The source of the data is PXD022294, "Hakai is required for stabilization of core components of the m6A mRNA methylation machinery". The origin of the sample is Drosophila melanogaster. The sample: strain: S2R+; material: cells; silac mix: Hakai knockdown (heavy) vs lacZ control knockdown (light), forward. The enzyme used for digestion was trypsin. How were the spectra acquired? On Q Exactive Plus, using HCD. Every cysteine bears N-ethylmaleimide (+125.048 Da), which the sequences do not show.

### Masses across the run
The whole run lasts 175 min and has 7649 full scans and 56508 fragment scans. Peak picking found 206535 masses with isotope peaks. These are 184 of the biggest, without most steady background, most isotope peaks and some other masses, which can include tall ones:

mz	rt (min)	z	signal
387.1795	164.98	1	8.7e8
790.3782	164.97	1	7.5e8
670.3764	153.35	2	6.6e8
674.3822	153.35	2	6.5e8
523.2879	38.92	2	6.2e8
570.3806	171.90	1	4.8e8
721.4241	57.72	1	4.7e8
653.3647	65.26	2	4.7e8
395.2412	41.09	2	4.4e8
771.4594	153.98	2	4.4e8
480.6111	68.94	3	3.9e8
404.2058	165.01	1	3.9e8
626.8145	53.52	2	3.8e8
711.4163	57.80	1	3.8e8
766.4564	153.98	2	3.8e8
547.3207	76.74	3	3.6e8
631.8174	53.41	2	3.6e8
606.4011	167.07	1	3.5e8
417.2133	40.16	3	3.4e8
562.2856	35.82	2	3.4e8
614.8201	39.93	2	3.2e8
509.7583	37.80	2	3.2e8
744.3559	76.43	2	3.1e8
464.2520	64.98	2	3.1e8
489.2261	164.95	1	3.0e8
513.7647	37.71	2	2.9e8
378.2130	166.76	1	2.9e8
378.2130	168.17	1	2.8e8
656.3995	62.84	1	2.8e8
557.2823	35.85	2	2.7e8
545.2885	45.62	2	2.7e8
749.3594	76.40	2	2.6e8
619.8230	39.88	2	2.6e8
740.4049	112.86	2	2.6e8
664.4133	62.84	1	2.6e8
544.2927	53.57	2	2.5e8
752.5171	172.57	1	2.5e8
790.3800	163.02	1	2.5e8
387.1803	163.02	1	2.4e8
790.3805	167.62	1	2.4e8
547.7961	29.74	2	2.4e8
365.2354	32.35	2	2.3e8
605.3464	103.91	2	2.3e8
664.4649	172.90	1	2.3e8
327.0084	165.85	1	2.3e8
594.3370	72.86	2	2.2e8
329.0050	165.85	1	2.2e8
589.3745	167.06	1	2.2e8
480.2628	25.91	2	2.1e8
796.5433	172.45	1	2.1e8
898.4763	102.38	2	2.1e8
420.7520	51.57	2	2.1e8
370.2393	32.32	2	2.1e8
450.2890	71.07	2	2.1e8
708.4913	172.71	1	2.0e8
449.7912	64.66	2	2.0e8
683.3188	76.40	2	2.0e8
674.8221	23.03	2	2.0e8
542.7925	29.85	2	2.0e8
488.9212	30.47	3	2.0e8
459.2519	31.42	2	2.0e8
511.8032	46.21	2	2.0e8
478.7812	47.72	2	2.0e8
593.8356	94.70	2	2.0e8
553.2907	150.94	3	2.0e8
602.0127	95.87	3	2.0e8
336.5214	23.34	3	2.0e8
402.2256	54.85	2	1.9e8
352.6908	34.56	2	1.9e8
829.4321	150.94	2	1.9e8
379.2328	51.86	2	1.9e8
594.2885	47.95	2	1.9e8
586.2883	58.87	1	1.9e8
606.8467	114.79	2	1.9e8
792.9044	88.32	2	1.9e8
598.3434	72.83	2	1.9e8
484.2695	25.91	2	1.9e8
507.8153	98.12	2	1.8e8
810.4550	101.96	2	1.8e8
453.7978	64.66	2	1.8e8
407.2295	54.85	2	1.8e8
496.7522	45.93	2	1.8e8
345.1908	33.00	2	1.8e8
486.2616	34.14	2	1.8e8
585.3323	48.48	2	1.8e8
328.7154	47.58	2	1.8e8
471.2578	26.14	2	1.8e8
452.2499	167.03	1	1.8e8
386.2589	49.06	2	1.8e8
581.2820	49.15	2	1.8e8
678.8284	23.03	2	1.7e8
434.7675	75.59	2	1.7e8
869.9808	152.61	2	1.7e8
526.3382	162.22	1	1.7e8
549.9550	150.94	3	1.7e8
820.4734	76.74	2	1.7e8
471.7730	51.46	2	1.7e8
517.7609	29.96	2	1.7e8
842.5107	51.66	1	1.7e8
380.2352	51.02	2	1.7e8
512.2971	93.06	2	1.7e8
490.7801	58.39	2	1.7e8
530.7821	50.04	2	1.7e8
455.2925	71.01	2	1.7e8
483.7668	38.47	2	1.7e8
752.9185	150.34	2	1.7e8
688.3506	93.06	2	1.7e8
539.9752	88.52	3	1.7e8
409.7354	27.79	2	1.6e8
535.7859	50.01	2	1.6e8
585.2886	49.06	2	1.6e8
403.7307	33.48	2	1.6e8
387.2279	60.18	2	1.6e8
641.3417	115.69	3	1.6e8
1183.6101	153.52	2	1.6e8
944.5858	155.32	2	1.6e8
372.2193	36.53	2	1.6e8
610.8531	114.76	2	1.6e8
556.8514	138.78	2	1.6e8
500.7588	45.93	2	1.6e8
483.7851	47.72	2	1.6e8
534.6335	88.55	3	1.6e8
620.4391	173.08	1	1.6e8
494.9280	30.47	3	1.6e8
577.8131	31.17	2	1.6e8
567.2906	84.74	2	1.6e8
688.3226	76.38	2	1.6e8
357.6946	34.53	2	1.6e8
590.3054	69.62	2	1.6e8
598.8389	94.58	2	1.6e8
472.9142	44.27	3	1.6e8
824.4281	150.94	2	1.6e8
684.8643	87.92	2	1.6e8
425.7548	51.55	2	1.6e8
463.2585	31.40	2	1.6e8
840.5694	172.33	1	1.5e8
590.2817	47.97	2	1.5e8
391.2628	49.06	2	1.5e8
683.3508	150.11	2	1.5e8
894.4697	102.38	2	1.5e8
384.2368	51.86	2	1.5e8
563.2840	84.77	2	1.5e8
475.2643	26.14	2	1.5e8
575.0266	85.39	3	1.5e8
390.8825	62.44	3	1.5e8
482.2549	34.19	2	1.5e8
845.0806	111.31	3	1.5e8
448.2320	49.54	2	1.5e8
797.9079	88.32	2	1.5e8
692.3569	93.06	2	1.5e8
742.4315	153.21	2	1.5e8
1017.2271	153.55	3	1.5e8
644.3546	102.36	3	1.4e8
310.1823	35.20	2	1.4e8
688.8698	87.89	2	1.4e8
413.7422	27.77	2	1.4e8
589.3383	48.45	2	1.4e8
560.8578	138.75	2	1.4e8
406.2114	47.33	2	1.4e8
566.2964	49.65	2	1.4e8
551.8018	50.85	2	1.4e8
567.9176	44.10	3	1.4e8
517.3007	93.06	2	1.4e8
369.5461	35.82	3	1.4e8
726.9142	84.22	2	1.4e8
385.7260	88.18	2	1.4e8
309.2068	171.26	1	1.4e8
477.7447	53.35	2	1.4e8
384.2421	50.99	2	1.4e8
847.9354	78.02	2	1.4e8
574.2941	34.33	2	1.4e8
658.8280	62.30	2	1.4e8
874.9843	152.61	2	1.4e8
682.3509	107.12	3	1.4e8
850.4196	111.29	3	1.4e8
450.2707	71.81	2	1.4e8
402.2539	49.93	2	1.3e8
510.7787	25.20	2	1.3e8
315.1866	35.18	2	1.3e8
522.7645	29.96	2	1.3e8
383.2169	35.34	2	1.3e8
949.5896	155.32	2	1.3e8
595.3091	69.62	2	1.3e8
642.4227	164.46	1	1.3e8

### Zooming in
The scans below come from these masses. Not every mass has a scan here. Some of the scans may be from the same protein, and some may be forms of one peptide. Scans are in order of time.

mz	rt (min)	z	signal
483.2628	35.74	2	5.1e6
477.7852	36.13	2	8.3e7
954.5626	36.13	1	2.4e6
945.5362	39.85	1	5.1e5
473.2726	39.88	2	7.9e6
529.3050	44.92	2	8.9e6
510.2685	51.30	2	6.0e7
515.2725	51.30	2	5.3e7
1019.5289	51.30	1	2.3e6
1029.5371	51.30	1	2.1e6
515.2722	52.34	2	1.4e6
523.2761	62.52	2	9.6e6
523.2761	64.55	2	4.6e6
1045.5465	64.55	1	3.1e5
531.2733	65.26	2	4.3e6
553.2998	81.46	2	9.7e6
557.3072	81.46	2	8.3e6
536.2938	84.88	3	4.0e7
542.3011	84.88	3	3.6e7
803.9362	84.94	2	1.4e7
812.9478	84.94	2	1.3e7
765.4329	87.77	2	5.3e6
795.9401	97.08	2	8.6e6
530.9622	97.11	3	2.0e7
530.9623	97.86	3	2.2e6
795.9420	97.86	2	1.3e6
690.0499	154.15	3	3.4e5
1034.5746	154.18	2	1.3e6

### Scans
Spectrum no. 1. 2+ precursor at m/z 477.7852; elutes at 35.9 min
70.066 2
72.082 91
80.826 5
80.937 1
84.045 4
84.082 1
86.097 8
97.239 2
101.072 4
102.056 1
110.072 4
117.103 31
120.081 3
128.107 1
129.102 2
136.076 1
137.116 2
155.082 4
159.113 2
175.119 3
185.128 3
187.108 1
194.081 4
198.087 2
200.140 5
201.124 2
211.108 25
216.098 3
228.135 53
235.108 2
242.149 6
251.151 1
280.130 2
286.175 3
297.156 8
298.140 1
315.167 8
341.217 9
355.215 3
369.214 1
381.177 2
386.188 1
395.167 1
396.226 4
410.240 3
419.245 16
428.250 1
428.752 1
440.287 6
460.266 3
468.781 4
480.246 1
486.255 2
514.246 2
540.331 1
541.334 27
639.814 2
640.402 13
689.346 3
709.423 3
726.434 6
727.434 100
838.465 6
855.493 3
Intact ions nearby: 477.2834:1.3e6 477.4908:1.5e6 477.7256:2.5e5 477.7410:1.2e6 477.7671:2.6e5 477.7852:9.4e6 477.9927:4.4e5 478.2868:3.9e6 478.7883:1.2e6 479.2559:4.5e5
Match: VQSVTVVGR(+10)
Probability: 0.99
Source protein: EG:22E5.5 protein (EG:22E5.5, Q7K7B5)
Peak identities:
  727.43 y7
  72.08 Imm-V
  228.14 b2
  541.33 y5
  211.11 b2-NH3
  419.25 y8-H2O 2+
  640.40 y6
  341.22 y3
  297.16 b3-H2O
  315.17 b3
  242.15 y2
  440.29 y4
  838.47 y8-NH3
  200.14 a2
  101.07 Imm-Q
  468.78 p-H2O 2+
  396.23 b4-H2O
  84.05 Imm-Q-NH3
  709.42 y7-H2O
  355.22 y7-H2O 2+
  216.10 QS internal
  855.49 y8
  185.13 y1
  159.11 SV-CO internal
  201.12 VT internal
  198.09 QS-H2O internal
  428.75 y8 2+ isotope
  298.14 b3-NH3
  428.25 y8 2+
  187.11 SV internal

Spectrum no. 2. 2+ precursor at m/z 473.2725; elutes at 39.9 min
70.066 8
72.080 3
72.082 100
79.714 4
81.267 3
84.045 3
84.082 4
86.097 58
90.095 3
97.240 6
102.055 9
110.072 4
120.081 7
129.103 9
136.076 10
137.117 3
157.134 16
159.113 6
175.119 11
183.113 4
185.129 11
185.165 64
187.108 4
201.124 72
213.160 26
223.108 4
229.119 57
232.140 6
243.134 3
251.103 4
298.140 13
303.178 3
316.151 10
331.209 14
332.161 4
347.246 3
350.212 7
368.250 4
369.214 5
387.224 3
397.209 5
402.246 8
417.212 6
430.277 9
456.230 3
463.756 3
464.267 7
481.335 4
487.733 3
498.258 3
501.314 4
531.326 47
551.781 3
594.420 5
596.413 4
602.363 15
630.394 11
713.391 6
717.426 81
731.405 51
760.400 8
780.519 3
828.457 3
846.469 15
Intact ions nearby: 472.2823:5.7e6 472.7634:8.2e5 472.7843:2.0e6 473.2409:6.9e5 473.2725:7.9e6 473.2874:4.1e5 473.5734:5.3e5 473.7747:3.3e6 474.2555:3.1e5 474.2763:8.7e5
Match: VQ(deam)SVTVVGR
Probability: 0.99
Source protein: EG:22E5.5 protein (EG:22E5.5, Q7K7B5)
Peak identities:
  72.08 Imm-V
  717.43 y7
  201.12 a2
  229.12 b2
  531.33 y5
  846.47 y8
  331.21 y3
  298.14 b3-H2O
  630.39 y6
  175.12 y1
  316.15 b3
  430.28 y4
  350.21 y7-H2O 2+
  464.27 p-H2O 2+
  232.14 y2
  159.11 SV-CO internal
  397.21 b4-H2O
  187.11 SV internal
  828.46 y8-H2O
  498.26 b5-H2O
  387.22 SVTV internal

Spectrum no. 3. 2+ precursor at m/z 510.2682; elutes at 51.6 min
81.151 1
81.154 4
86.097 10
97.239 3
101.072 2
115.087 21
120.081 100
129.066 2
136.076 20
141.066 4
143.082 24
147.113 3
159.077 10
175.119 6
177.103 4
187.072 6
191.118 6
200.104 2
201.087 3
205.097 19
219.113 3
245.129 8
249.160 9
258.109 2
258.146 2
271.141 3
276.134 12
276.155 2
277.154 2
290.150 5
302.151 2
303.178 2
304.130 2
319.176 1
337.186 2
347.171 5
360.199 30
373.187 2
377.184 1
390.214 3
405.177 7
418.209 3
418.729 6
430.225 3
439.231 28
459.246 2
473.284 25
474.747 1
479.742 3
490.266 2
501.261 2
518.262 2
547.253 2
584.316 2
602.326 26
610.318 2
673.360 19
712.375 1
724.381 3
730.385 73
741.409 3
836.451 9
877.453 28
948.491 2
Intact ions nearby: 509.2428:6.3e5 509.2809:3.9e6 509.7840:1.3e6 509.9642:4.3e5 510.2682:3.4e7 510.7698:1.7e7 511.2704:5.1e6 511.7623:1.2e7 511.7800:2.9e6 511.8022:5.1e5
Match: AAFGAEIGQR
Probability: 0.99
Source protein: EG:22E5.5 protein (EG:22E5.5, Q7K7B5)
Peak identities:
  120.08 Imm-F
  730.39 y7
  360.20 y3
  439.23 y8 2+
  877.45 y8
  602.33 y5
  473.28 y4
  143.08 b2
  115.09 a2
  673.36 y6
  205.10 FG internal
  276.13 AFG internal
  86.10 Imm-L/I
  405.18 FGAE internal
  175.12 y1
  191.12 AF-CO internal
  290.15 b3
  347.17 b4
  177.10 FG-CO internal
  201.09 AE internal
  390.21 a5
  430.23 y8-H2O 2+
  219.11 AF internal
  418.21 b5
  547.25 b6
  303.18 y2
  258.11 GAE internal
  501.26 p-H2O 2+
  101.07 Imm-Q
  584.32 y5-H2O
  337.19 y6 2+
  129.07 GA internal
  948.49 y9
  712.38 y7-H2O
  474.75 y9 2+
  319.18 a4

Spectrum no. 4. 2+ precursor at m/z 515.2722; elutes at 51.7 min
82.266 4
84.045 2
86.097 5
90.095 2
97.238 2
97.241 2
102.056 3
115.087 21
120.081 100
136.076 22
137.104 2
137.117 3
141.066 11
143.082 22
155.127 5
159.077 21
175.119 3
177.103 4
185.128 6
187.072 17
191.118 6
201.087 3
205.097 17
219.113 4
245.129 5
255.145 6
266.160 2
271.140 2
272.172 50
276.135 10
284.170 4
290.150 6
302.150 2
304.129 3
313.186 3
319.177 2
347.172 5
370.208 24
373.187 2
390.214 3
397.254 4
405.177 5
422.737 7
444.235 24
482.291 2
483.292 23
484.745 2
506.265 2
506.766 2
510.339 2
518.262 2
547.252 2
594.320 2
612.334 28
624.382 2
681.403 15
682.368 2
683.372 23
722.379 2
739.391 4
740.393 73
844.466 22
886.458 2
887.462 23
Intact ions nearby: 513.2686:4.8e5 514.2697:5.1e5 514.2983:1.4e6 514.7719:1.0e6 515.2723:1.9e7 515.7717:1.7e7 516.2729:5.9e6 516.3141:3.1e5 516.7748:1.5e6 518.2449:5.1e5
Relative to scan 3, the neutral mass is about 10.01 Da heavier. The peaks in common include scan 3's b2, b3, b4 and b6. Shifted by that mass: that scan's y1 to 185.13, y2 to 313.19, y3 to 370.21, y4 to 483.29, y5 to 612.33.
Match: AAFGAEIGQR(+10)
Probability: 0.99
Source protein: EG:22E5.5 protein (EG:22E5.5, Q7K7B5)
Peak identities:
  120.08 Imm-F
  740.39 y7
  612.33 y5
  444.24 y8 2+
  370.21 y3
  483.29 y4
  887.46 y8
  683.37 y6
  143.08 b2
  115.09 a2
  205.10 FG internal
  276.14 AFG internal
  185.13 y1
  191.12 AF-CO internal
  290.15 b3
  347.17 b4
  86.10 Imm-L/I
  405.18 FGAE internal
  219.11 AF internal
  177.10 FG-CO internal
  102.06 Imm-E
  201.09 AE internal
  313.19 y2
  547.25 b6
  722.38 y7-H2O
  594.32 y5-H2O
  506.77 p-H2O 2+ isotope
  319.18 a4
  506.27 p-H2O 2+
  84.05 Imm-E-H2O

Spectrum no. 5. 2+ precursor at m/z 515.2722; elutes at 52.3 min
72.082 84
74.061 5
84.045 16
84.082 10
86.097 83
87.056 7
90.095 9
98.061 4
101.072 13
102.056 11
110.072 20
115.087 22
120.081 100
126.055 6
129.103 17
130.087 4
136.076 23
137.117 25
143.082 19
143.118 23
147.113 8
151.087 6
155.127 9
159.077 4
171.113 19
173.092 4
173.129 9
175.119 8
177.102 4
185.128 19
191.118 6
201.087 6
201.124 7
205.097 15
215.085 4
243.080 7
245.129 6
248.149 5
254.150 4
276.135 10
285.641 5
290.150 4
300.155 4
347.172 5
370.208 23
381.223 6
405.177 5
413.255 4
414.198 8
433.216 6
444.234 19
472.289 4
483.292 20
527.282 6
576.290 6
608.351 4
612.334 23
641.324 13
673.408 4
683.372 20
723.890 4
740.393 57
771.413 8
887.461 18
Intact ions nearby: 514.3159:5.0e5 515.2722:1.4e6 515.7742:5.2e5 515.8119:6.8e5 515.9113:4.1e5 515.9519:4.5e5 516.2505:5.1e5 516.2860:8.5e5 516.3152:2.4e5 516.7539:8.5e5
The same precursor as scan 4. Recurring here: that scan's y1, y3, y4, y5, y6, y7, y8 and y8 2+.
Match: AAFGAEIGQR(+10)
Probability: 0.99
Source protein: EG:22E5.5 protein (EG:22E5.5, Q7K7B5)
Peak identities:
  120.08 Imm-F
  86.10 Imm-L/I
  740.39 y7
  143.12 IG-CO internal
  370.21 y3
  612.33 y5
  115.09 a2
  483.29 y4
  683.37 y6
  185.13 y1
  143.08 b2
  444.23 y8 2+
  171.11 IG internal
  887.46 y8
  84.05 Imm-E-H2O
  205.10 FG internal
  101.07 Imm-Q
  102.06 Imm-E
  276.14 AFG internal
  201.09 AE internal
  405.18 FGAE internal
  347.17 b4
  177.10 FG-CO internal
  290.15 b3
  173.09 AE-CO internal
  300.16 EIG internal

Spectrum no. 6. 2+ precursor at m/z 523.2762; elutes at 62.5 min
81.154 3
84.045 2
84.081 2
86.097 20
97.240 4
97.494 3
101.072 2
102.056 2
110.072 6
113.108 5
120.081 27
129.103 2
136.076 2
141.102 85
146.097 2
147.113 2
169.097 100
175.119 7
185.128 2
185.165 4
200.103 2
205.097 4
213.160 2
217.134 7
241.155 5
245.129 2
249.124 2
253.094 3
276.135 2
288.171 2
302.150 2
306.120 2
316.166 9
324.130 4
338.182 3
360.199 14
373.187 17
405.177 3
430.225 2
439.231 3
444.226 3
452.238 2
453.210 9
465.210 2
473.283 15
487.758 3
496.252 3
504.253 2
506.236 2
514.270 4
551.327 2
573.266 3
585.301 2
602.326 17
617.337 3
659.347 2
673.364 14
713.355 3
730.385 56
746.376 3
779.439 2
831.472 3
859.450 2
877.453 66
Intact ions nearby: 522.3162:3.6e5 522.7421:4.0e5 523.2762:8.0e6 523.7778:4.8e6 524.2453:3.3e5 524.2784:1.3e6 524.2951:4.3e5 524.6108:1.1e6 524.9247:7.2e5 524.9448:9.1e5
Relative to scan 3, the neutral mass is about 26.02 Da heavier. Shared peaks include scan 3's y1, y3, y4, y5, y6, y7, y8 and y8 2+. Shifted by that mass: scan 3's b2 to 169.10, b3 to 316.17, b4 to 373.19, b5 to 444.23, b6 to 573.27.
Match: (+26)-AAFGAEIGQR
Probability: 0.80
Source protein: EG:22E5.5 protein (EG:22E5.5, Q7K7B5), if the peptide is right
Peak identities:
  169.10 b2
  141.10 a2
  877.45 y8
  730.39 y7
  120.08 Imm-F
  86.10 Imm-L/I
  373.19 b4
  602.33 y5
  473.28 y4
  360.20 y3
  673.36 y6
  316.17 b3
  175.12 y1
  205.10 FG internal
  514.27 p-H2O 2+
  444.23 b5
  713.36 y7-NH3
  573.27 b6
  439.23 y8 2+
  405.18 FGAE internal
  430.23 y8-H2O 2+
  276.14 AFG internal
  84.05 Imm-E-H2O
  101.07 Imm-Q
  102.06 Imm-E
  859.45 y8-H2O
  288.17 a3
  585.30 y5-NH3

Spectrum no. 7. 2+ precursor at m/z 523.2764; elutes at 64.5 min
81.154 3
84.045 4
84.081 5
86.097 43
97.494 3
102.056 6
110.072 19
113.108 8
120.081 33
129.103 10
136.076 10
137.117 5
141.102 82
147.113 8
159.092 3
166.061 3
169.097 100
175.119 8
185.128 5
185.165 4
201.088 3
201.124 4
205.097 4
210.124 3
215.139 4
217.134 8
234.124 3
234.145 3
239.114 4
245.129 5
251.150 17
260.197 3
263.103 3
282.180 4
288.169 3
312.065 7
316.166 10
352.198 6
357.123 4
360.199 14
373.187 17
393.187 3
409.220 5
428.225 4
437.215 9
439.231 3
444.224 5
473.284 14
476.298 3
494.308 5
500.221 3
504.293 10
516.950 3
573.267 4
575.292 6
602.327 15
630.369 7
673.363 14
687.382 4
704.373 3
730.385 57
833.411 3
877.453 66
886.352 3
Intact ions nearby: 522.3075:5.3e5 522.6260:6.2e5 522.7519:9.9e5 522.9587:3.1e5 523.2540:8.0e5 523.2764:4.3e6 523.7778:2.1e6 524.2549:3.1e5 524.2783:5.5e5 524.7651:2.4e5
Compared with scan 3, this peptide measures about 26.02 Da heavier. Shared peaks include that scan's y1, y3, y4, y5, y6, y7, y8 and y8 2+. Shifted by that mass: scan 3's b2 to 169.10, b3 to 316.17, b4 to 373.19, b5 to 444.22, b6 to 573.27.
Match: (+26)-AAFGAEIGQR
Probability: 0.85
Source protein: EG:22E5.5 protein (EG:22E5.5, Q7K7B5)
Peak identities:
  169.10 b2
  141.10 a2
  877.45 y8
  730.39 y7
  86.10 Imm-L/I
  120.08 Imm-F
  373.19 b4
  602.33 y5
  473.28 y4
  673.36 y6
  360.20 y3
  316.17 b3
  175.12 y1
  102.06 Imm-E
  444.22 b5
  84.05 Imm-E-H2O
  205.10 FG internal
  573.27 b6
  439.23 y8 2+
  288.17 a3
  201.09 AE internal

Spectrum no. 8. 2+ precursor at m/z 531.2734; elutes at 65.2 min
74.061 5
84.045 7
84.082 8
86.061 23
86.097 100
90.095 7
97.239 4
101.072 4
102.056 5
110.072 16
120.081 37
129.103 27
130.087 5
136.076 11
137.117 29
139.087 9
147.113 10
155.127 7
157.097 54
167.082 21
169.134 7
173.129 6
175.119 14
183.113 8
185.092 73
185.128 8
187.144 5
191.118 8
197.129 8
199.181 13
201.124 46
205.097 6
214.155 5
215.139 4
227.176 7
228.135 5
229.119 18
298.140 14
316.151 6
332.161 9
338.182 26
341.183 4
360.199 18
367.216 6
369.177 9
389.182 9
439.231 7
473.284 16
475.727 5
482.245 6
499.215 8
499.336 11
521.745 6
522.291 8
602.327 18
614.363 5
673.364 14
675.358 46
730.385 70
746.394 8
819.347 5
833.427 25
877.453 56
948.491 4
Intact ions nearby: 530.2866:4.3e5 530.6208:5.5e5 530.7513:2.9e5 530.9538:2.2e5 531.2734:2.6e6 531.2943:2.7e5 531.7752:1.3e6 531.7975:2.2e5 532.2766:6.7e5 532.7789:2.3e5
Against scan 3, this peptide measures about 42.01 Da heavier. The peaks in common include that scan's y3, y4, y5, y6, y7, y8, y8 2+ and y9. Shifted by that mass: scan 3's b2 to 185.09, b3 to 332.16, b4 to 389.18.
Match: (ac)-AAFGAEIGQR
Probability: 0.85
Source protein: EG:22E5.5 protein (EG:22E5.5, Q7K7B5)
Peak identities:
  86.10 Imm-L/I
  185.09 b2
  730.39 y7
  877.45 y8
  157.10 a2
  120.08 Imm-F
  86.06 a1
  167.08 b2-H2O
  602.33 y5
  360.20 y3
  473.28 y4
  673.36 y6
  175.12 y1
  389.18 b4
  332.16 b3
  84.05 Imm-E-H2O
  439.23 y8 2+
  205.10 FG internal
  102.06 Imm-E
  101.07 Imm-Q
  948.49 y9

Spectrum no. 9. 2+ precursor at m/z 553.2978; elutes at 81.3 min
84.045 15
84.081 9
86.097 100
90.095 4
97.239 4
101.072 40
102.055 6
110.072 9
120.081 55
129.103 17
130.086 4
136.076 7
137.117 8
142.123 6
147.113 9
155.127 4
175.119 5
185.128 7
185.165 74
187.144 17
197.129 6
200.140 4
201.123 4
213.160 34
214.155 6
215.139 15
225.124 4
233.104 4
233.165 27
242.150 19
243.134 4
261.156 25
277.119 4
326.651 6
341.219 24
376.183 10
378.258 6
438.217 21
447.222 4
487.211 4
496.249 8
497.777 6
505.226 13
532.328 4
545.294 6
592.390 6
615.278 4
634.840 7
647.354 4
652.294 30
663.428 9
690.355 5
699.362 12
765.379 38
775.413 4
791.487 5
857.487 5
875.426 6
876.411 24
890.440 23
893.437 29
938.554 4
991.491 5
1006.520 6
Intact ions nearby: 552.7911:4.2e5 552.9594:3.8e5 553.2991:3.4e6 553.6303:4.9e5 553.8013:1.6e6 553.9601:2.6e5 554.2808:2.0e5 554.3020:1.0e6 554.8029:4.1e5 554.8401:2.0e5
Match: VLQLFEDNK
Probability: 0.99
Source protein: EG:22E5.5 protein (EG:22E5.5, Q7K7B5)
Peak identities:
  86.10 Imm-L/I
  185.17 a2
  120.08 Imm-F
  101.07 Imm-Q
  765.38 y6
  213.16 b2
  652.29 y5
  893.44 y7
  261.16 y2
  876.41 y7-NH3
  341.22 b3
  438.22 y7-H2O 2+
  242.15 LQ internal
  129.10 y1-H2O
  84.05 Imm-E-H2O
  505.23 y4
  376.18 y3
  147.11 y1
  84.08 Imm-K-NH3
  875.43 y7-H2O
  1006.52 y8
  326.65 y5 2+
  214.16 LQ-CO internal
  102.06 Imm-E
  277.12 FE internal
  447.22 y7 2+
  487.21 y4-H2O
  130.09 y1-NH3

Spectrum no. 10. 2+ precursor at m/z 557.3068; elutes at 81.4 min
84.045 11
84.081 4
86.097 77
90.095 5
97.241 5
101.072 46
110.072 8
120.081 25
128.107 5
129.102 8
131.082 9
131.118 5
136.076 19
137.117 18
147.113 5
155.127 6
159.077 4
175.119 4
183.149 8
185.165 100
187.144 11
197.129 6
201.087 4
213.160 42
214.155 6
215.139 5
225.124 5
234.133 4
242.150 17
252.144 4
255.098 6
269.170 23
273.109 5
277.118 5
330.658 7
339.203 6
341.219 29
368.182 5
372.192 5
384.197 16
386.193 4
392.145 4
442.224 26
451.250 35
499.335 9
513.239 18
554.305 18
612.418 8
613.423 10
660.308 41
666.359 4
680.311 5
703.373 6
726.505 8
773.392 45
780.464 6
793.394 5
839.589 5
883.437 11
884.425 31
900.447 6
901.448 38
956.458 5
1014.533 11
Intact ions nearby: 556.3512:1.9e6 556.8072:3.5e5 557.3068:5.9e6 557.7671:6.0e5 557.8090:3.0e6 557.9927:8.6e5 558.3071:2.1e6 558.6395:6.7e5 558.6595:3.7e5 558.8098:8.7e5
Against scan 9, the neutral mass is about 8.02 Da heavier. Recurring here: scan 9's b2 and b3. Shifted by that mass: that scan's y1 to 155.13, y2 to 269.17, y3 to 384.20, y4 to 513.24, y5 to 660.31.
Match: VLQLFEDNK(+8)
Probability: 0.99
Source protein: EG:22E5.5 protein (EG:22E5.5, Q7K7B5)
Peak identities:
  185.17 a2
  86.10 Imm-L/I
  101.07 Imm-Q
  773.39 y6
  213.16 b2
  660.31 y5
  901.45 y7
  884.43 y7-NH3
  341.22 b3
  442.22 y7-H2O 2+
  120.08 Imm-F
  269.17 y2
  137.12 y1-H2O
  513.24 y4
  242.15 LQ internal
  384.20 y3
  883.44 y7-H2O
  84.05 Imm-E-H2O
  1014.53 y8
  330.66 y5 2+
  155.13 y1
  214.16 LQ-CO internal
  277.12 FE internal
  252.14 y2-NH3
  392.15 FED internal

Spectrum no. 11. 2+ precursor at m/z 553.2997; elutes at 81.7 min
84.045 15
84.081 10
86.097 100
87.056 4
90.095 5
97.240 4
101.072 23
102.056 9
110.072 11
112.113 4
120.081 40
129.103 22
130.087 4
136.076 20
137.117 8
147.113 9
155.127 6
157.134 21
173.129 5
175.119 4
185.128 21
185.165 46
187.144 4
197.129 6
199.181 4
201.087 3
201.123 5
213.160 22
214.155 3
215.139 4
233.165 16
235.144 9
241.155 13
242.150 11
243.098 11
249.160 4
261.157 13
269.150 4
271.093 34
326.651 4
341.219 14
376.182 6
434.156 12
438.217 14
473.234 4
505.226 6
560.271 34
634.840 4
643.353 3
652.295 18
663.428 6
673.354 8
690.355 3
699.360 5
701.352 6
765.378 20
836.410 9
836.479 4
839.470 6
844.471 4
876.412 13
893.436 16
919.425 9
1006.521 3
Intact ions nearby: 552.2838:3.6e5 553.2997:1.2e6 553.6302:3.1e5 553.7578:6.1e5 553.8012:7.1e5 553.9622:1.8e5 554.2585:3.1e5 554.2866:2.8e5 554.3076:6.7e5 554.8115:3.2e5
The same precursor as scan 9 and at about the same time. The peaks in common include that scan's y2, y3, y4, y5, y5 2+, y6, y7 and y8.
Match: VLQLFEDNK
Probability: 0.99
Source protein: EG:22E5.5 protein (EG:22E5.5, Q7K7B5)
Peak identities:
  86.10 Imm-L/I
  185.17 a2
  120.08 Imm-F
  101.07 Imm-Q
  129.10 y1-H2O
  213.16 b2
  765.38 y6
  652.30 y5
  893.44 y7
  84.05 Imm-E-H2O
  341.22 b3
  438.22 y7-H2O 2+
  876.41 y7-NH3
  261.16 y2
  242.15 LQ internal
  84.08 Imm-K-NH3
  147.11 y1
  102.06 Imm-E
  505.23 y4
  376.18 y3
  130.09 y1-NH3
  87.06 Imm-N
  326.65 y5 2+
  214.16 LQ-CO internal
  1006.52 y8

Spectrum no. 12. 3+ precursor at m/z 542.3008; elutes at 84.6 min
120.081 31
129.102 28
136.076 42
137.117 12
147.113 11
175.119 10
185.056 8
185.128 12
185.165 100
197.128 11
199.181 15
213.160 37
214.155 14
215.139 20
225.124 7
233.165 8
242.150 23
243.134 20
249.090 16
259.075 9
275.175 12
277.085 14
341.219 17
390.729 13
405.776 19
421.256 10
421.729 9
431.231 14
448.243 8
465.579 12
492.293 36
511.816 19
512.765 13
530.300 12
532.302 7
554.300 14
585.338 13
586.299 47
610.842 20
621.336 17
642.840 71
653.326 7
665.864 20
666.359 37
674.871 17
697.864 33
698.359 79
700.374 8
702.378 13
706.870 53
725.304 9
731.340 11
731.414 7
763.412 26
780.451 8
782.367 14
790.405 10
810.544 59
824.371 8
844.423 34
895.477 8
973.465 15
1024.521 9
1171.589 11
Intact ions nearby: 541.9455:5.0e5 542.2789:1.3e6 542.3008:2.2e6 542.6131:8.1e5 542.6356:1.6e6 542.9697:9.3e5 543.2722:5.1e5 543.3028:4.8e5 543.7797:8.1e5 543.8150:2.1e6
Relative to scan 10, the neutral mass is about 511.28 Da heavier. The peaks in common include scan 10's b2 and b3. Moved by the same mass, divided by the ion's charge: scan 10's y2 to 780.45 (y6 here), y3 to 895.48 (y7 here), y4 to 1024.52 (y8 here), y5 to 1171.59 (y9 here), y5 2+ to 586.30 (y9 2+ here).
Match: VLQLFEDNK(+8)VVM(ox)R(+10)
Probability: 0.99
Source protein: EG:22E5.5 protein (EG:22E5.5, Q7K7B5)
Peak identities:
  185.17 a2
  698.36 y11-NH3 2+
  642.84 y10 2+
  706.87 y11 2+
  586.30 y9 2+
  213.16 b2
  697.86 y11-H2O 2+
  120.08 Imm-F
  763.41 y12 2+
  242.15 LQ internal
  610.84 y10-CH4SO 2+
  341.22 b3
  674.87 y11-CH4SO 2+
  214.16 LQ-CO internal
  554.30 y9-CH4SO 2+
  431.23 y3
  512.77 y8 2+
  390.73 y6 2+
  530.30 y4
  185.13 y1
  1171.59 y9
  1024.52 y8
  448.24 y7 2+
  895.48 y7
  780.45 y6
  731.41 y12-CH4SO 2+

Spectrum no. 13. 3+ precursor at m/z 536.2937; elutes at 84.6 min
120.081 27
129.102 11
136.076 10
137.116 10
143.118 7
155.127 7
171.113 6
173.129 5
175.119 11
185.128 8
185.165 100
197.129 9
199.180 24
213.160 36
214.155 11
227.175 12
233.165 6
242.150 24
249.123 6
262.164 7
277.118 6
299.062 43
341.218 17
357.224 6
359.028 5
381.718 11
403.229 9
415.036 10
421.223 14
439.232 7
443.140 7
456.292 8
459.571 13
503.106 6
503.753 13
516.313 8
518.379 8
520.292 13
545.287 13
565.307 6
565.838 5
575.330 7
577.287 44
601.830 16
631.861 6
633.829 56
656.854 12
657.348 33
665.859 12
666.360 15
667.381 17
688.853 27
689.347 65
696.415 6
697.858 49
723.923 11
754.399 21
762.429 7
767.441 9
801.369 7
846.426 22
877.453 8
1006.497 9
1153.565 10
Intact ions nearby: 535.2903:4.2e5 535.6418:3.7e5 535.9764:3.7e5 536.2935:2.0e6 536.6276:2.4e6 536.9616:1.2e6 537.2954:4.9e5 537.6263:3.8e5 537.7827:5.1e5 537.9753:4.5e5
Compared with scan 12, the neutral mass is about 18.02 Da lighter. Shared peaks include that scan's b2 and b3. Moved by the same mass, divided by the ion's charge: that scan's y6 to 762.43, y6 2+ to 381.72, y7 to 877.45, y7 2+ to 439.23, y8 to 1006.50.
Match: VLQLFEDNKVVM(ox)R
Probability: 0.99
Source protein: EG:22E5.5 protein (EG:22E5.5, Q7K7B5)
Peak identities:
  185.17 a2
  689.35 y11-NH3 2+
  633.83 y10 2+
  697.86 y11 2+
  577.29 y9 2+
  213.16 b2
  120.08 Imm-F
  688.85 y11-H2O 2+
  242.15 LQ internal
  754.40 y12 2+
  341.22 b3
  601.83 y10-CH4SO 2+
  666.36 y11-CH4SO 2+ isotope
  421.22 y3
  545.29 y9-CH4SO 2+
  503.75 y8 2+
  520.29 y4
  665.86 y11-CH4SO 2+
  214.16 LQ-CO internal
  175.12 y1
  381.72 y6 2+
  1153.57 y9
  1006.50 y8
  877.45 y7
  456.29 y4-CH4SO
  439.23 y7 2+
  762.43 y6
  357.22 y3-CH4SO
  249.12 FE-CO internal
  277.12 FE internal

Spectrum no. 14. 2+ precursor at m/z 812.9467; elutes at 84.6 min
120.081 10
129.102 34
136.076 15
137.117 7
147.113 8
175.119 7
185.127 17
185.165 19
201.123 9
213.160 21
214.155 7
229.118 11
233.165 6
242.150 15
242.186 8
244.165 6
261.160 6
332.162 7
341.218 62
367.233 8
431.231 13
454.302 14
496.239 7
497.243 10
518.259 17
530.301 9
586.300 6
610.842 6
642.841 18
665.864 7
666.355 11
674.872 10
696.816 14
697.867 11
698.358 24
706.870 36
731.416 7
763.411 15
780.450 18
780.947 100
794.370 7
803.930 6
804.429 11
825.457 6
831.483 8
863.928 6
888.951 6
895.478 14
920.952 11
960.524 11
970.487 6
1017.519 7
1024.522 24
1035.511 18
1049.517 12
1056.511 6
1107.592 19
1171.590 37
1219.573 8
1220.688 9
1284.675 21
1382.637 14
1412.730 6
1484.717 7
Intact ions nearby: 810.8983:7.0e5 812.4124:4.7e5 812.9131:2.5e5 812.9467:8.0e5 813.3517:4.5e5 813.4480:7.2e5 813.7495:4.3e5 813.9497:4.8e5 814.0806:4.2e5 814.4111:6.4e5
Same neutral mass as scan 12, at another charge and at about the same time. Shared peaks include that scan's y6, y7, y8, y9, y9 2+, y10 2+, y11 2+ and y12 2+.
Match: VLQLFEDNK(+8)VVM(ox)R(+10)
Probability: 0.99
Source protein: EG:22E5.5 protein (EG:22E5.5, Q7K7B5)
Peak identities:
  780.95 p-CH4SO 2+
  341.22 b3
  1171.59 y9
  706.87 y11 2+
  698.36 y11-NH3 2+
  1024.52 y8
  1284.68 y10
  213.16 b2
  1107.59 y9-CH4SO
  185.17 a2
  642.84 y10 2+
  780.45 y6
  518.26 QLFE internal
  185.13 y1
  763.41 y12 2+
  242.15 LQ internal
  454.30 b4
  895.48 y7
  431.23 y3
  804.43 p-NH3 2+
  697.87 y11-H2O 2+
  960.52 y8-CH4SO
  674.87 y11-CH4SO 2+
  120.08 Imm-F
  530.30 y4
  367.23 y3-CH4SO
  831.48 y7-CH4SO
  332.16 y2
  731.42 y12-CH4SO 2+
  214.16 LQ-CO internal
  586.30 y9 2+
  610.84 y10-CH4SO 2+
  1412.73 y11
  261.16 LF internal
  233.17 LF-CO internal

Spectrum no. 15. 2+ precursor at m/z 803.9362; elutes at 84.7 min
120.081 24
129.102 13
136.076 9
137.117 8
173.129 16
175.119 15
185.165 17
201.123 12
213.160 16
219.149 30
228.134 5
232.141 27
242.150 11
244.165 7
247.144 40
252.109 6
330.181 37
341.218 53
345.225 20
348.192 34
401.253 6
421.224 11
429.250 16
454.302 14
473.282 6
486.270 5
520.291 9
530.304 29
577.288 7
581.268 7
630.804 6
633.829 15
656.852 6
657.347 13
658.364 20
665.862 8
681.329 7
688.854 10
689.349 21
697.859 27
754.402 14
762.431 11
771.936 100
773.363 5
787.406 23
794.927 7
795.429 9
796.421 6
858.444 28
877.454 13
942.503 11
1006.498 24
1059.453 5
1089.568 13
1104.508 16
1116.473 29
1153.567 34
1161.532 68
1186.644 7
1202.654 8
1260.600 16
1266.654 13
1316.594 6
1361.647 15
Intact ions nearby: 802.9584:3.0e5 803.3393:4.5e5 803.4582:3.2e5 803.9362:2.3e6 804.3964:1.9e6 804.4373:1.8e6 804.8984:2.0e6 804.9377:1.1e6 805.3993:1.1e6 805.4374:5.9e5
Same neutral mass as scan 13, at another charge and at about the same time. Shared peaks include that scan's y6, y7, y8, y9, y9 2+, y10 2+, y11 2+ and y12 2+.
Match: VLQLFEDNKVVM(ox)R
Probability: 0.99
Source protein: EG:22E5.5 protein (EG:22E5.5, Q7K7B5)
Peak identities:
  771.94 p-CH4SO 2+
  341.22 b3
  1153.57 y9
  697.86 y11 2+
  120.08 Imm-F
  1006.50 y8
  689.35 y11-NH3 2+
  185.17 a2
  213.16 b2
  633.83 y10 2+
  175.12 y1
  754.40 y12 2+
  454.30 b4
  877.45 y7
  1266.65 y10
  1089.57 y9-CH4SO
  942.50 y8-CH4SO
  421.22 y3
  762.43 y6
  688.85 y11-H2O 2+
  795.43 p-NH3 2+
  520.29 y4
  1202.65 y10-CH4SO
  665.86 y11-CH4SO 2+
  794.93 p-H2O 2+
  1186.64 b10
  577.29 y9 2+

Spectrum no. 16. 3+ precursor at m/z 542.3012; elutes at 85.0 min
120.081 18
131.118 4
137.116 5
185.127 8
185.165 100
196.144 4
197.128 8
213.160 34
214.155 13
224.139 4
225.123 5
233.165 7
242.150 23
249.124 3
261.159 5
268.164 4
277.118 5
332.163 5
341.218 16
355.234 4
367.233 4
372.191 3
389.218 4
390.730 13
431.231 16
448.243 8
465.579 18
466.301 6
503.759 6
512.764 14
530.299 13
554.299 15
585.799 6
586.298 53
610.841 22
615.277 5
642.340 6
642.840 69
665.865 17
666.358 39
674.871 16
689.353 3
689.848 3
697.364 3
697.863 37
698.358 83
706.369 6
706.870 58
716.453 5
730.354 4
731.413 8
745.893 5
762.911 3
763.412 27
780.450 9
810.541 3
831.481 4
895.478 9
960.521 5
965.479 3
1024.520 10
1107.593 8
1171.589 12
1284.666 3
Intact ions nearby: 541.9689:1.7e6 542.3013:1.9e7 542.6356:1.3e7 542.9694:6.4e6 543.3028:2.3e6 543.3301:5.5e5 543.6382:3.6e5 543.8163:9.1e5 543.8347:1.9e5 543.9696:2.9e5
Same precursor as scan 12 and at about the same time. Recurring here: scan 12's y7 2+, y8, y8 2+, y9, y9 2+, y10 2+, y11 2+ and y12 2+.
Match: VLQLFEDNK(+8)VVM(ox)R(+10)
Probability: 0.99
Source protein: EG:22E5.5 protein (EG:22E5.5, Q7K7B5)
Peak identities:
  185.17 a2
  698.36 y11-NH3 2+
  642.84 y10 2+
  706.87 y11 2+
  586.30 y9 2+
  697.86 y11-H2O 2+
  213.16 b2
  763.41 y12 2+
  242.15 LQ internal
  610.84 y10-CH4SO 2+
  120.08 Imm-F
  674.87 y11-CH4SO 2+
  341.22 b3
  431.23 y3
  554.30 y9-CH4SO 2+
  512.76 y8 2+
  214.16 LQ-CO internal
  530.30 y4
  390.73 y6 2+
  1171.59 y9
  1024.52 y8
  895.48 y7
  780.45 y6
  731.41 y12-CH4SO 2+
  448.24 y7 2+
  1107.59 y9-CH4SO
  185.13 y1
  233.17 LF-CO internal
  466.30 y4-CH4SO
  503.76 y8-H2O 2+
  332.16 y2
  960.52 y8-CH4SO
  277.12 FE internal
  716.45 y6-CH4SO
  261.16 LF internal
  367.23 y3-CH4SO
  389.22 QLF internal
  831.48 y7-CH4SO
  355.23 LQL internal
  268.16 y2-CH4SO
  1284.67 y10
  249.12 FE-CO internal

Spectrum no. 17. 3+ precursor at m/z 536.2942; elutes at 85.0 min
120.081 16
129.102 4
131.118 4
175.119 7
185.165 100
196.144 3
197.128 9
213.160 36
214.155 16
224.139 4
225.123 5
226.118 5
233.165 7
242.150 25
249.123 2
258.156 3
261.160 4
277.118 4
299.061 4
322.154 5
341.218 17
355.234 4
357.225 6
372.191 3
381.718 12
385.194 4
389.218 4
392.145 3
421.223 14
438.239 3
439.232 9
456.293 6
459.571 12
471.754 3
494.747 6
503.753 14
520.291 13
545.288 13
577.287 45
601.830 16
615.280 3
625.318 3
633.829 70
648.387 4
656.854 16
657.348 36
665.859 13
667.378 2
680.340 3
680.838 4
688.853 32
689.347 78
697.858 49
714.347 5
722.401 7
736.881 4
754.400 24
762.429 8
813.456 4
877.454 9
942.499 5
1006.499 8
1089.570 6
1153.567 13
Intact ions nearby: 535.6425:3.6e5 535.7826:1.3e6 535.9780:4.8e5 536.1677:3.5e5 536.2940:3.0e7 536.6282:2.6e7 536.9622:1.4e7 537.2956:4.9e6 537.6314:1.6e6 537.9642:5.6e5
The same precursor as scan 13 and at about the same time. Shared peaks include scan 13's y7 2+, y8, y8 2+, y9, y9 2+, y10 2+, y11 2+ and y12 2+.
Match: VLQLFEDNKVVM(ox)R
Probability: 0.99
Source protein: EG:22E5.5 protein (EG:22E5.5, Q7K7B5)
Peak identities:
  185.17 a2
  689.35 y11-NH3 2+
  633.83 y10 2+
  697.86 y11 2+
  577.29 y9 2+
  213.16 b2
  688.85 y11-H2O 2+
  242.15 LQ internal
  754.40 y12 2+
  341.22 b3
  601.83 y10-CH4SO 2+
  120.08 Imm-F
  214.16 LQ-CO internal
  421.22 y3
  503.75 y8 2+
  520.29 y4
  665.86 y11-CH4SO 2+
  545.29 y9-CH4SO 2+
  1153.57 y9
  381.72 y6 2+
  439.23 y7 2+
  877.45 y7
  1006.50 y8
  762.43 y6
  175.12 y1
  233.17 LF-CO internal
  722.40 y12-CH4SO 2+
  456.29 y4-CH4SO
  357.23 y3-CH4SO
  494.75 y8-H2O 2+
  1089.57 y9-CH4SO
  942.50 y8-CH4SO
  322.15 y2
  261.16 LF internal
  355.23 LQL internal
  277.12 FE internal
  389.22 QLF internal
  648.39 y5
  813.46 y7-CH4SO
  392.15 FED internal
  625.32 y10-NH3 2+
  258.16 y2-CH4SO
  471.75 y8-CH4SO 2+
  249.12 FE-CO internal

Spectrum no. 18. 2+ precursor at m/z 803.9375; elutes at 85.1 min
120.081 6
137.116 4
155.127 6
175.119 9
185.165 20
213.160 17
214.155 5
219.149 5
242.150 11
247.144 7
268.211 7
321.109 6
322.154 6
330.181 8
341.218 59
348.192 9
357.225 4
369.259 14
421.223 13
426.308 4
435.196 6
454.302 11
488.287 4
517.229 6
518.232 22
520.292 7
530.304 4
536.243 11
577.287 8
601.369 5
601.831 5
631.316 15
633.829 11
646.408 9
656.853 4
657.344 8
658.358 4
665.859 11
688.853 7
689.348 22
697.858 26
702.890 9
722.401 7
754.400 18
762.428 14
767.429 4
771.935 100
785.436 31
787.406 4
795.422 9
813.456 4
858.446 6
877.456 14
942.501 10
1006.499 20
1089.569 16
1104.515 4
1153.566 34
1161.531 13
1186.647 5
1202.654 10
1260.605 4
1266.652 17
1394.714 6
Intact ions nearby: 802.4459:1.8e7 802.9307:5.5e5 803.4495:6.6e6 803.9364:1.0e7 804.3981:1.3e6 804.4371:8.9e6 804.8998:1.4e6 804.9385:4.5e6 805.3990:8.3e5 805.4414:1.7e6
The same neutral mass as scan 17, at another charge and at about the same time. Recurring here: that scan's y6, y7, y8, y9, y9 2+, y10 2+, y11 2+ and y12 2+.
Match: VLQLFEDNKVVM(ox)R
Probability: 0.99
Source protein: EG:22E5.5 protein (EG:22E5.5, Q7K7B5)
Peak identities:
  771.94 p-CH4SO 2+
  341.22 b3
  1153.57 y9
  697.86 y11 2+
  689.35 y11-NH3 2+
  1006.50 y8
  185.17 a2
  754.40 y12 2+
  1266.65 y10
  213.16 b2
  1089.57 y9-CH4SO
  877.46 y7
  762.43 y6
  421.22 y3
  665.86 y11-CH4SO 2+
  242.15 LQ internal
  454.30 b4
  633.83 y10 2+
  942.50 y8-CH4SO
  1202.65 y10-CH4SO
  175.12 y1
  795.42 p-NH3 2+
  577.29 y9 2+
  520.29 y4
  688.85 y11-H2O 2+
  722.40 y12-CH4SO 2+
  1394.71 y11
  120.08 Imm-F
  322.15 y2
  1186.65 b10
  601.37 b5
  214.16 LQ-CO internal
  601.83 y10-CH4SO 2+
  813.46 y7-CH4SO
  426.31 a4
  357.23 y3-CH4SO

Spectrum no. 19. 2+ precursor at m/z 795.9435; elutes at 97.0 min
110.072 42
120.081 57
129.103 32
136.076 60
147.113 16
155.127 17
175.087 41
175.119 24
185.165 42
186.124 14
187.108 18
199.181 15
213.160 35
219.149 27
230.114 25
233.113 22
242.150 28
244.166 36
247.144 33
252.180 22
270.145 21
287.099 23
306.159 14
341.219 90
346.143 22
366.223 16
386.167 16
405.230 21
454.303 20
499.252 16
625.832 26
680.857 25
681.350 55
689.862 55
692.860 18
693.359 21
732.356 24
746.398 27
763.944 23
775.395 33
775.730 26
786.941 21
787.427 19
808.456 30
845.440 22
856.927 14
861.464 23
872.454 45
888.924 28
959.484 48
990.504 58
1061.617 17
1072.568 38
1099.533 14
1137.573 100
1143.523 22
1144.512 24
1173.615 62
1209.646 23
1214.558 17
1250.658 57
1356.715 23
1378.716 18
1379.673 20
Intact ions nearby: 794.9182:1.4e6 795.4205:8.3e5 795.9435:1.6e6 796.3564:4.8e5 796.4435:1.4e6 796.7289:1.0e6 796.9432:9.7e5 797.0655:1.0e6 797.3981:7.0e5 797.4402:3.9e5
Relative to scan 15, the neutral mass is about 15.99 Da lighter. The peaks in common include that scan's b2, b3, b4 and y1. Moved by the same mass: scan 15's y3 to 405.23, y7 to 861.46, y8 to 990.50, y9 to 1137.57, y10 to 1250.66.
Match: VLQLFEDNKVVMR
Probability: 0.99
Source protein: EG:22E5.5 protein (EG:22E5.5, Q7K7B5)
Peak identities:
  1137.57 y9
  341.22 b3
  990.50 y8
  1250.66 y10
  120.08 Imm-F
  681.35 y11-NH3 2+
  689.86 y11 2+
  959.48 b8
  185.17 a2
  213.16 b2
  242.15 LQ internal
  746.40 y12 2+
  625.83 y10 2+
  680.86 y11-H2O 2+
  175.12 y1
  861.46 y7
  845.44 b7
  405.23 y3
  454.30 b4
  787.43 p-NH3 2+
  1378.72 y11
  306.16 y2

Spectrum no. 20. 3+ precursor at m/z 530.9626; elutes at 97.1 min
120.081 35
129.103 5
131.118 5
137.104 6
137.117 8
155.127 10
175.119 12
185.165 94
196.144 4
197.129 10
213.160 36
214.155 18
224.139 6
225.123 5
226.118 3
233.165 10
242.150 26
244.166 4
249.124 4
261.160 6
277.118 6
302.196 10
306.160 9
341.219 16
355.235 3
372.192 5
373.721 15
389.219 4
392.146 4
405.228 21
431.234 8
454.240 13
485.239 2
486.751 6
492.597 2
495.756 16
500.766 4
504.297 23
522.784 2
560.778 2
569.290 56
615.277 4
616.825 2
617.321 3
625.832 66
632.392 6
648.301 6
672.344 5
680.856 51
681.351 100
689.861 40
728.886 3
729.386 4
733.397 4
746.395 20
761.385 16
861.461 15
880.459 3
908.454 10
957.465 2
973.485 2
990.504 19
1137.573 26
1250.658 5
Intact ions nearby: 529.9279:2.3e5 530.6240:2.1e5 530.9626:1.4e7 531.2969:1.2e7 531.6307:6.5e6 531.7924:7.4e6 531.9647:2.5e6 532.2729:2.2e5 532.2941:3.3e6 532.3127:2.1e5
Same neutral mass as scan 19, in a different charge state and at about the same time. Recurring here: scan 19's y2, y3, y7, y8, y9, y10, y10 2+ and y11 2+.
Match: VLQLFEDNKVVMR
Probability: 0.99
Source protein: EG:22E5.5 protein (EG:22E5.5, Q7K7B5)
Peak identities:
  681.35 y11-NH3 2+
  185.17 a2
  625.83 y10 2+
  569.29 y9 2+
  680.86 y11-H2O 2+
  689.86 y11 2+
  213.16 b2
  120.08 Imm-F
  1137.57 y9
  242.15 LQ internal
  504.30 y4
  405.23 y3
  990.50 y8
  214.16 LQ-CO internal
  495.76 y8 2+
  341.22 b3
  861.46 y7
  373.72 y6 2+
  175.12 y1
  233.17 LF-CO internal
  306.16 y2
  431.23 y7 2+
  486.75 y8-H2O 2+
  632.39 y5
  277.12 FE internal
  261.16 LF internal
  1250.66 y10
  389.22 QLF internal
  249.12 FE-CO internal
  392.15 FED internal
  617.32 y10-NH3 2+
  355.24 LQL internal
  973.49 y8-NH3
  560.78 y9-NH3 2+
  616.83 y10-H2O 2+

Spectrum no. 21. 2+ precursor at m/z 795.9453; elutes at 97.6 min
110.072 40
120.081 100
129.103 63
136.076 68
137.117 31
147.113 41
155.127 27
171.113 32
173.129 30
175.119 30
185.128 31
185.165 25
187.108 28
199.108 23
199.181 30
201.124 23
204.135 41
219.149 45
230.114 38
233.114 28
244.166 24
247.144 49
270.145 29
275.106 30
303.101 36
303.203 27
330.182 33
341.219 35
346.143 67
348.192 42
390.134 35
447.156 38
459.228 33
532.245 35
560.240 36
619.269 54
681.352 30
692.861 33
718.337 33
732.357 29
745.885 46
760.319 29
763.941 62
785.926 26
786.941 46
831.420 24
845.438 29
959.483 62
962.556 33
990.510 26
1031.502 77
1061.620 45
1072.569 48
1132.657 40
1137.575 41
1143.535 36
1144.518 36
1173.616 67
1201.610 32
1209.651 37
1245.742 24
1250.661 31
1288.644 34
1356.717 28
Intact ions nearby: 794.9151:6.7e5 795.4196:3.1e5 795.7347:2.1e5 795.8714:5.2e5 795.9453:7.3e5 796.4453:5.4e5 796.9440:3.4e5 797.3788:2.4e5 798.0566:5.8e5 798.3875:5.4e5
Same precursor as scan 19. Recurring here: that scan's b3, b7, b8, y1, y8, y9 and y10.
Match: VLQLFEDNKVVMR
Probability: 0.90
Source protein: EG:22E5.5 protein (EG:22E5.5, Q7K7B5)
Peak identities:
  120.08 Imm-F
  959.48 b8
  786.94 p-H2O 2+
  1137.58 y9
  341.22 b3
  1250.66 y10
  175.12 y1
  681.35 y11-NH3 2+
  845.44 b7
  990.51 y8
  185.17 a2

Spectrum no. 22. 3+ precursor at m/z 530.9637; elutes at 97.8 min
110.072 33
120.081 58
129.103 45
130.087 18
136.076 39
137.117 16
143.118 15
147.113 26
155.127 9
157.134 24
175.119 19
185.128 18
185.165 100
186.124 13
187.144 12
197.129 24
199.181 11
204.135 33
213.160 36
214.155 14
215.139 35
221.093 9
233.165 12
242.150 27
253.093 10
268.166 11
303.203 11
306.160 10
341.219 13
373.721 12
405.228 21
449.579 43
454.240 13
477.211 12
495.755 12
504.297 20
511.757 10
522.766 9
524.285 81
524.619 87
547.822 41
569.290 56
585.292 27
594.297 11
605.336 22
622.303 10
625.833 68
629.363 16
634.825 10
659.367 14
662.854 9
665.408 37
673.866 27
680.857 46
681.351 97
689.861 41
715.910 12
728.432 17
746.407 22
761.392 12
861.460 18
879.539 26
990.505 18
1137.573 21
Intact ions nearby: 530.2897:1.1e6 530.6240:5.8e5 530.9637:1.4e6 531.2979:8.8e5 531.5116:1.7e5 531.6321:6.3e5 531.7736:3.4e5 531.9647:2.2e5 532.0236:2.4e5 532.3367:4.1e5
The same neutral mass as scan 19, in a different charge state. Shared peaks include that scan's y2, y3, y7, y8, y9, y10 2+, y11 2+ and y12 2+.
Match: VLQLFEDNKVVMR
Probability: 0.99
Source protein: EG:22E5.5 protein (EG:22E5.5, Q7K7B5)
Peak identities:
  185.17 a2
  681.35 y11-NH3 2+
  625.83 y10 2+
  120.08 Imm-F
  569.29 y9 2+
  680.86 y11-H2O 2+
  689.86 y11 2+
  213.16 b2
  242.15 LQ internal
  746.41 y12 2+
  405.23 y3
  1137.57 y9
  504.30 y4
  175.12 y1
  990.51 y8
  861.46 y7
  214.16 LQ-CO internal
  341.22 b3
  373.72 y6 2+
  495.76 y8 2+
  306.16 y2

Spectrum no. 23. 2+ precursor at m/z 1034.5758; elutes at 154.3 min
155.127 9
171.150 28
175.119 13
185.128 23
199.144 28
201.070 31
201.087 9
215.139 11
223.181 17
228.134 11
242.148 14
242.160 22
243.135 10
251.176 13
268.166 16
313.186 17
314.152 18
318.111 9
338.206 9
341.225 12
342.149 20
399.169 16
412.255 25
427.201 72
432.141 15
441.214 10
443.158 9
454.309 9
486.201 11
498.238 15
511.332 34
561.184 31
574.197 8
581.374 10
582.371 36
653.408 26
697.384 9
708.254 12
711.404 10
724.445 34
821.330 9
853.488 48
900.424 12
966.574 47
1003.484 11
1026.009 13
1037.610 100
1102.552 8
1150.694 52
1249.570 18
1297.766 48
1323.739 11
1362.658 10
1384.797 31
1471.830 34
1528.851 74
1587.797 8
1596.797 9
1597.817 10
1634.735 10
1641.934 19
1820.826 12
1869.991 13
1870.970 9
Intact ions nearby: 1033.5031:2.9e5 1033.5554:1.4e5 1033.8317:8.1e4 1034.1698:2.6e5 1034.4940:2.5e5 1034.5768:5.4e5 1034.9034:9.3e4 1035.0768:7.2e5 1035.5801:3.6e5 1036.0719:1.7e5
Match: VVCLGSSFIALEAAAGLVSK(+8)
Probability: 0.90
Source protein: EG:22E5.5 protein (EG:22E5.5, Q7K7B5)
Peak identities:
  1037.61 y11
  1528.85 y16
  427.20 b3
  1150.69 y12
  853.49 y9
  1297.77 y13
  966.57 y10
  582.37 y6
  724.45 y8
  511.33 y5
  1471.83 y15
  1384.80 y14
  199.14 b2
  171.15 a2
  653.41 y7
  185.13 IA internal
  242.16 y2
  342.15 CL internal
  1641.93 y17
  314.15 CL-CO internal
  313.19 AAGL internal
  399.17 CLG internal
  498.24 VCLG internal
  242.15 AGL internal
  1869.99 y18
  341.23 y3
  900.42 b8-H2O
  215.14 LE-CO internal
  486.20 CLGS internal
  243.14 LE internal
  441.21 VCL internal
  155.13 y1
  201.09 EA internal
  454.31 y4

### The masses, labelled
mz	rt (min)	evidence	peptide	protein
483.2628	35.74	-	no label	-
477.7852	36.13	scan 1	VQSVTVVGR(+10)	EG:22E5.5
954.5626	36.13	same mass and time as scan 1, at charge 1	VQSVTVVGR(+10)	EG:22E5.5
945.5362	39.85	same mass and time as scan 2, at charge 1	VQ(deam)SVTVVGR	EG:22E5.5
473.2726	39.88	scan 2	VQ(deam)SVTVVGR	EG:22E5.5
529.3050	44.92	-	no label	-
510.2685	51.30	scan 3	AAFGAEIGQR	EG:22E5.5
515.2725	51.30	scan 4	AAFGAEIGQR(+10)	EG:22E5.5
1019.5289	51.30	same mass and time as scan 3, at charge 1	AAFGAEIGQR	EG:22E5.5
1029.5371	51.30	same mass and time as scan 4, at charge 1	AAFGAEIGQR(+10)	EG:22E5.5
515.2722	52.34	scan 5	AAFGAEIGQR(+10)	EG:22E5.5
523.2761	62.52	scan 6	(+26)-AAFGAEIGQR (uncertain)	EG:22E5.5, if the peptide is right
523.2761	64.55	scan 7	(+26)-AAFGAEIGQR	EG:22E5.5
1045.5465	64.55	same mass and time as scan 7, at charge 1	(+26)-AAFGAEIGQR	EG:22E5.5
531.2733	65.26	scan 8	(ac)-AAFGAEIGQR	EG:22E5.5
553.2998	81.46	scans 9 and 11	VLQLFEDNK	EG:22E5.5
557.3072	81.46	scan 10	VLQLFEDNK(+8)	EG:22E5.5
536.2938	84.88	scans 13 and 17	VLQLFEDNKVVM(ox)R	EG:22E5.5
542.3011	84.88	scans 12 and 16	VLQLFEDNK(+8)VVM(ox)R(+10)	EG:22E5.5
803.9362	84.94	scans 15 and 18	VLQLFEDNKVVM(ox)R	EG:22E5.5
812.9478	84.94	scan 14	VLQLFEDNK(+8)VVM(ox)R(+10)	EG:22E5.5
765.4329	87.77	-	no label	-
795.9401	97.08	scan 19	VLQLFEDNKVVMR	EG:22E5.5
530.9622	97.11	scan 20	VLQLFEDNKVVMR	EG:22E5.5
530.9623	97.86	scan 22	VLQLFEDNKVVMR	EG:22E5.5
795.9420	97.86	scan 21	VLQLFEDNKVVMR	EG:22E5.5
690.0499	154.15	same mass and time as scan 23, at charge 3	VVCLGSSFIALEAAAGLVSK(+8)	EG:22E5.5
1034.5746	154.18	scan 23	VVCLGSSFIALEAAAGLVSK(+8)	EG:22E5.5

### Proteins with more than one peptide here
- Scans 1, 2, 3, 4, 5, 7, 8, 9, 10, 11, 12, 13, 14, 15, 16, 17, 18, 19, 20, 21, 22 and 23: 5 peptides of EG:22E5.5 protein (EG:22E5.5, Q7K7B5). These scans cover residues 393-421 and 428-450 of its 665 residues. Scan 6 may belong here too.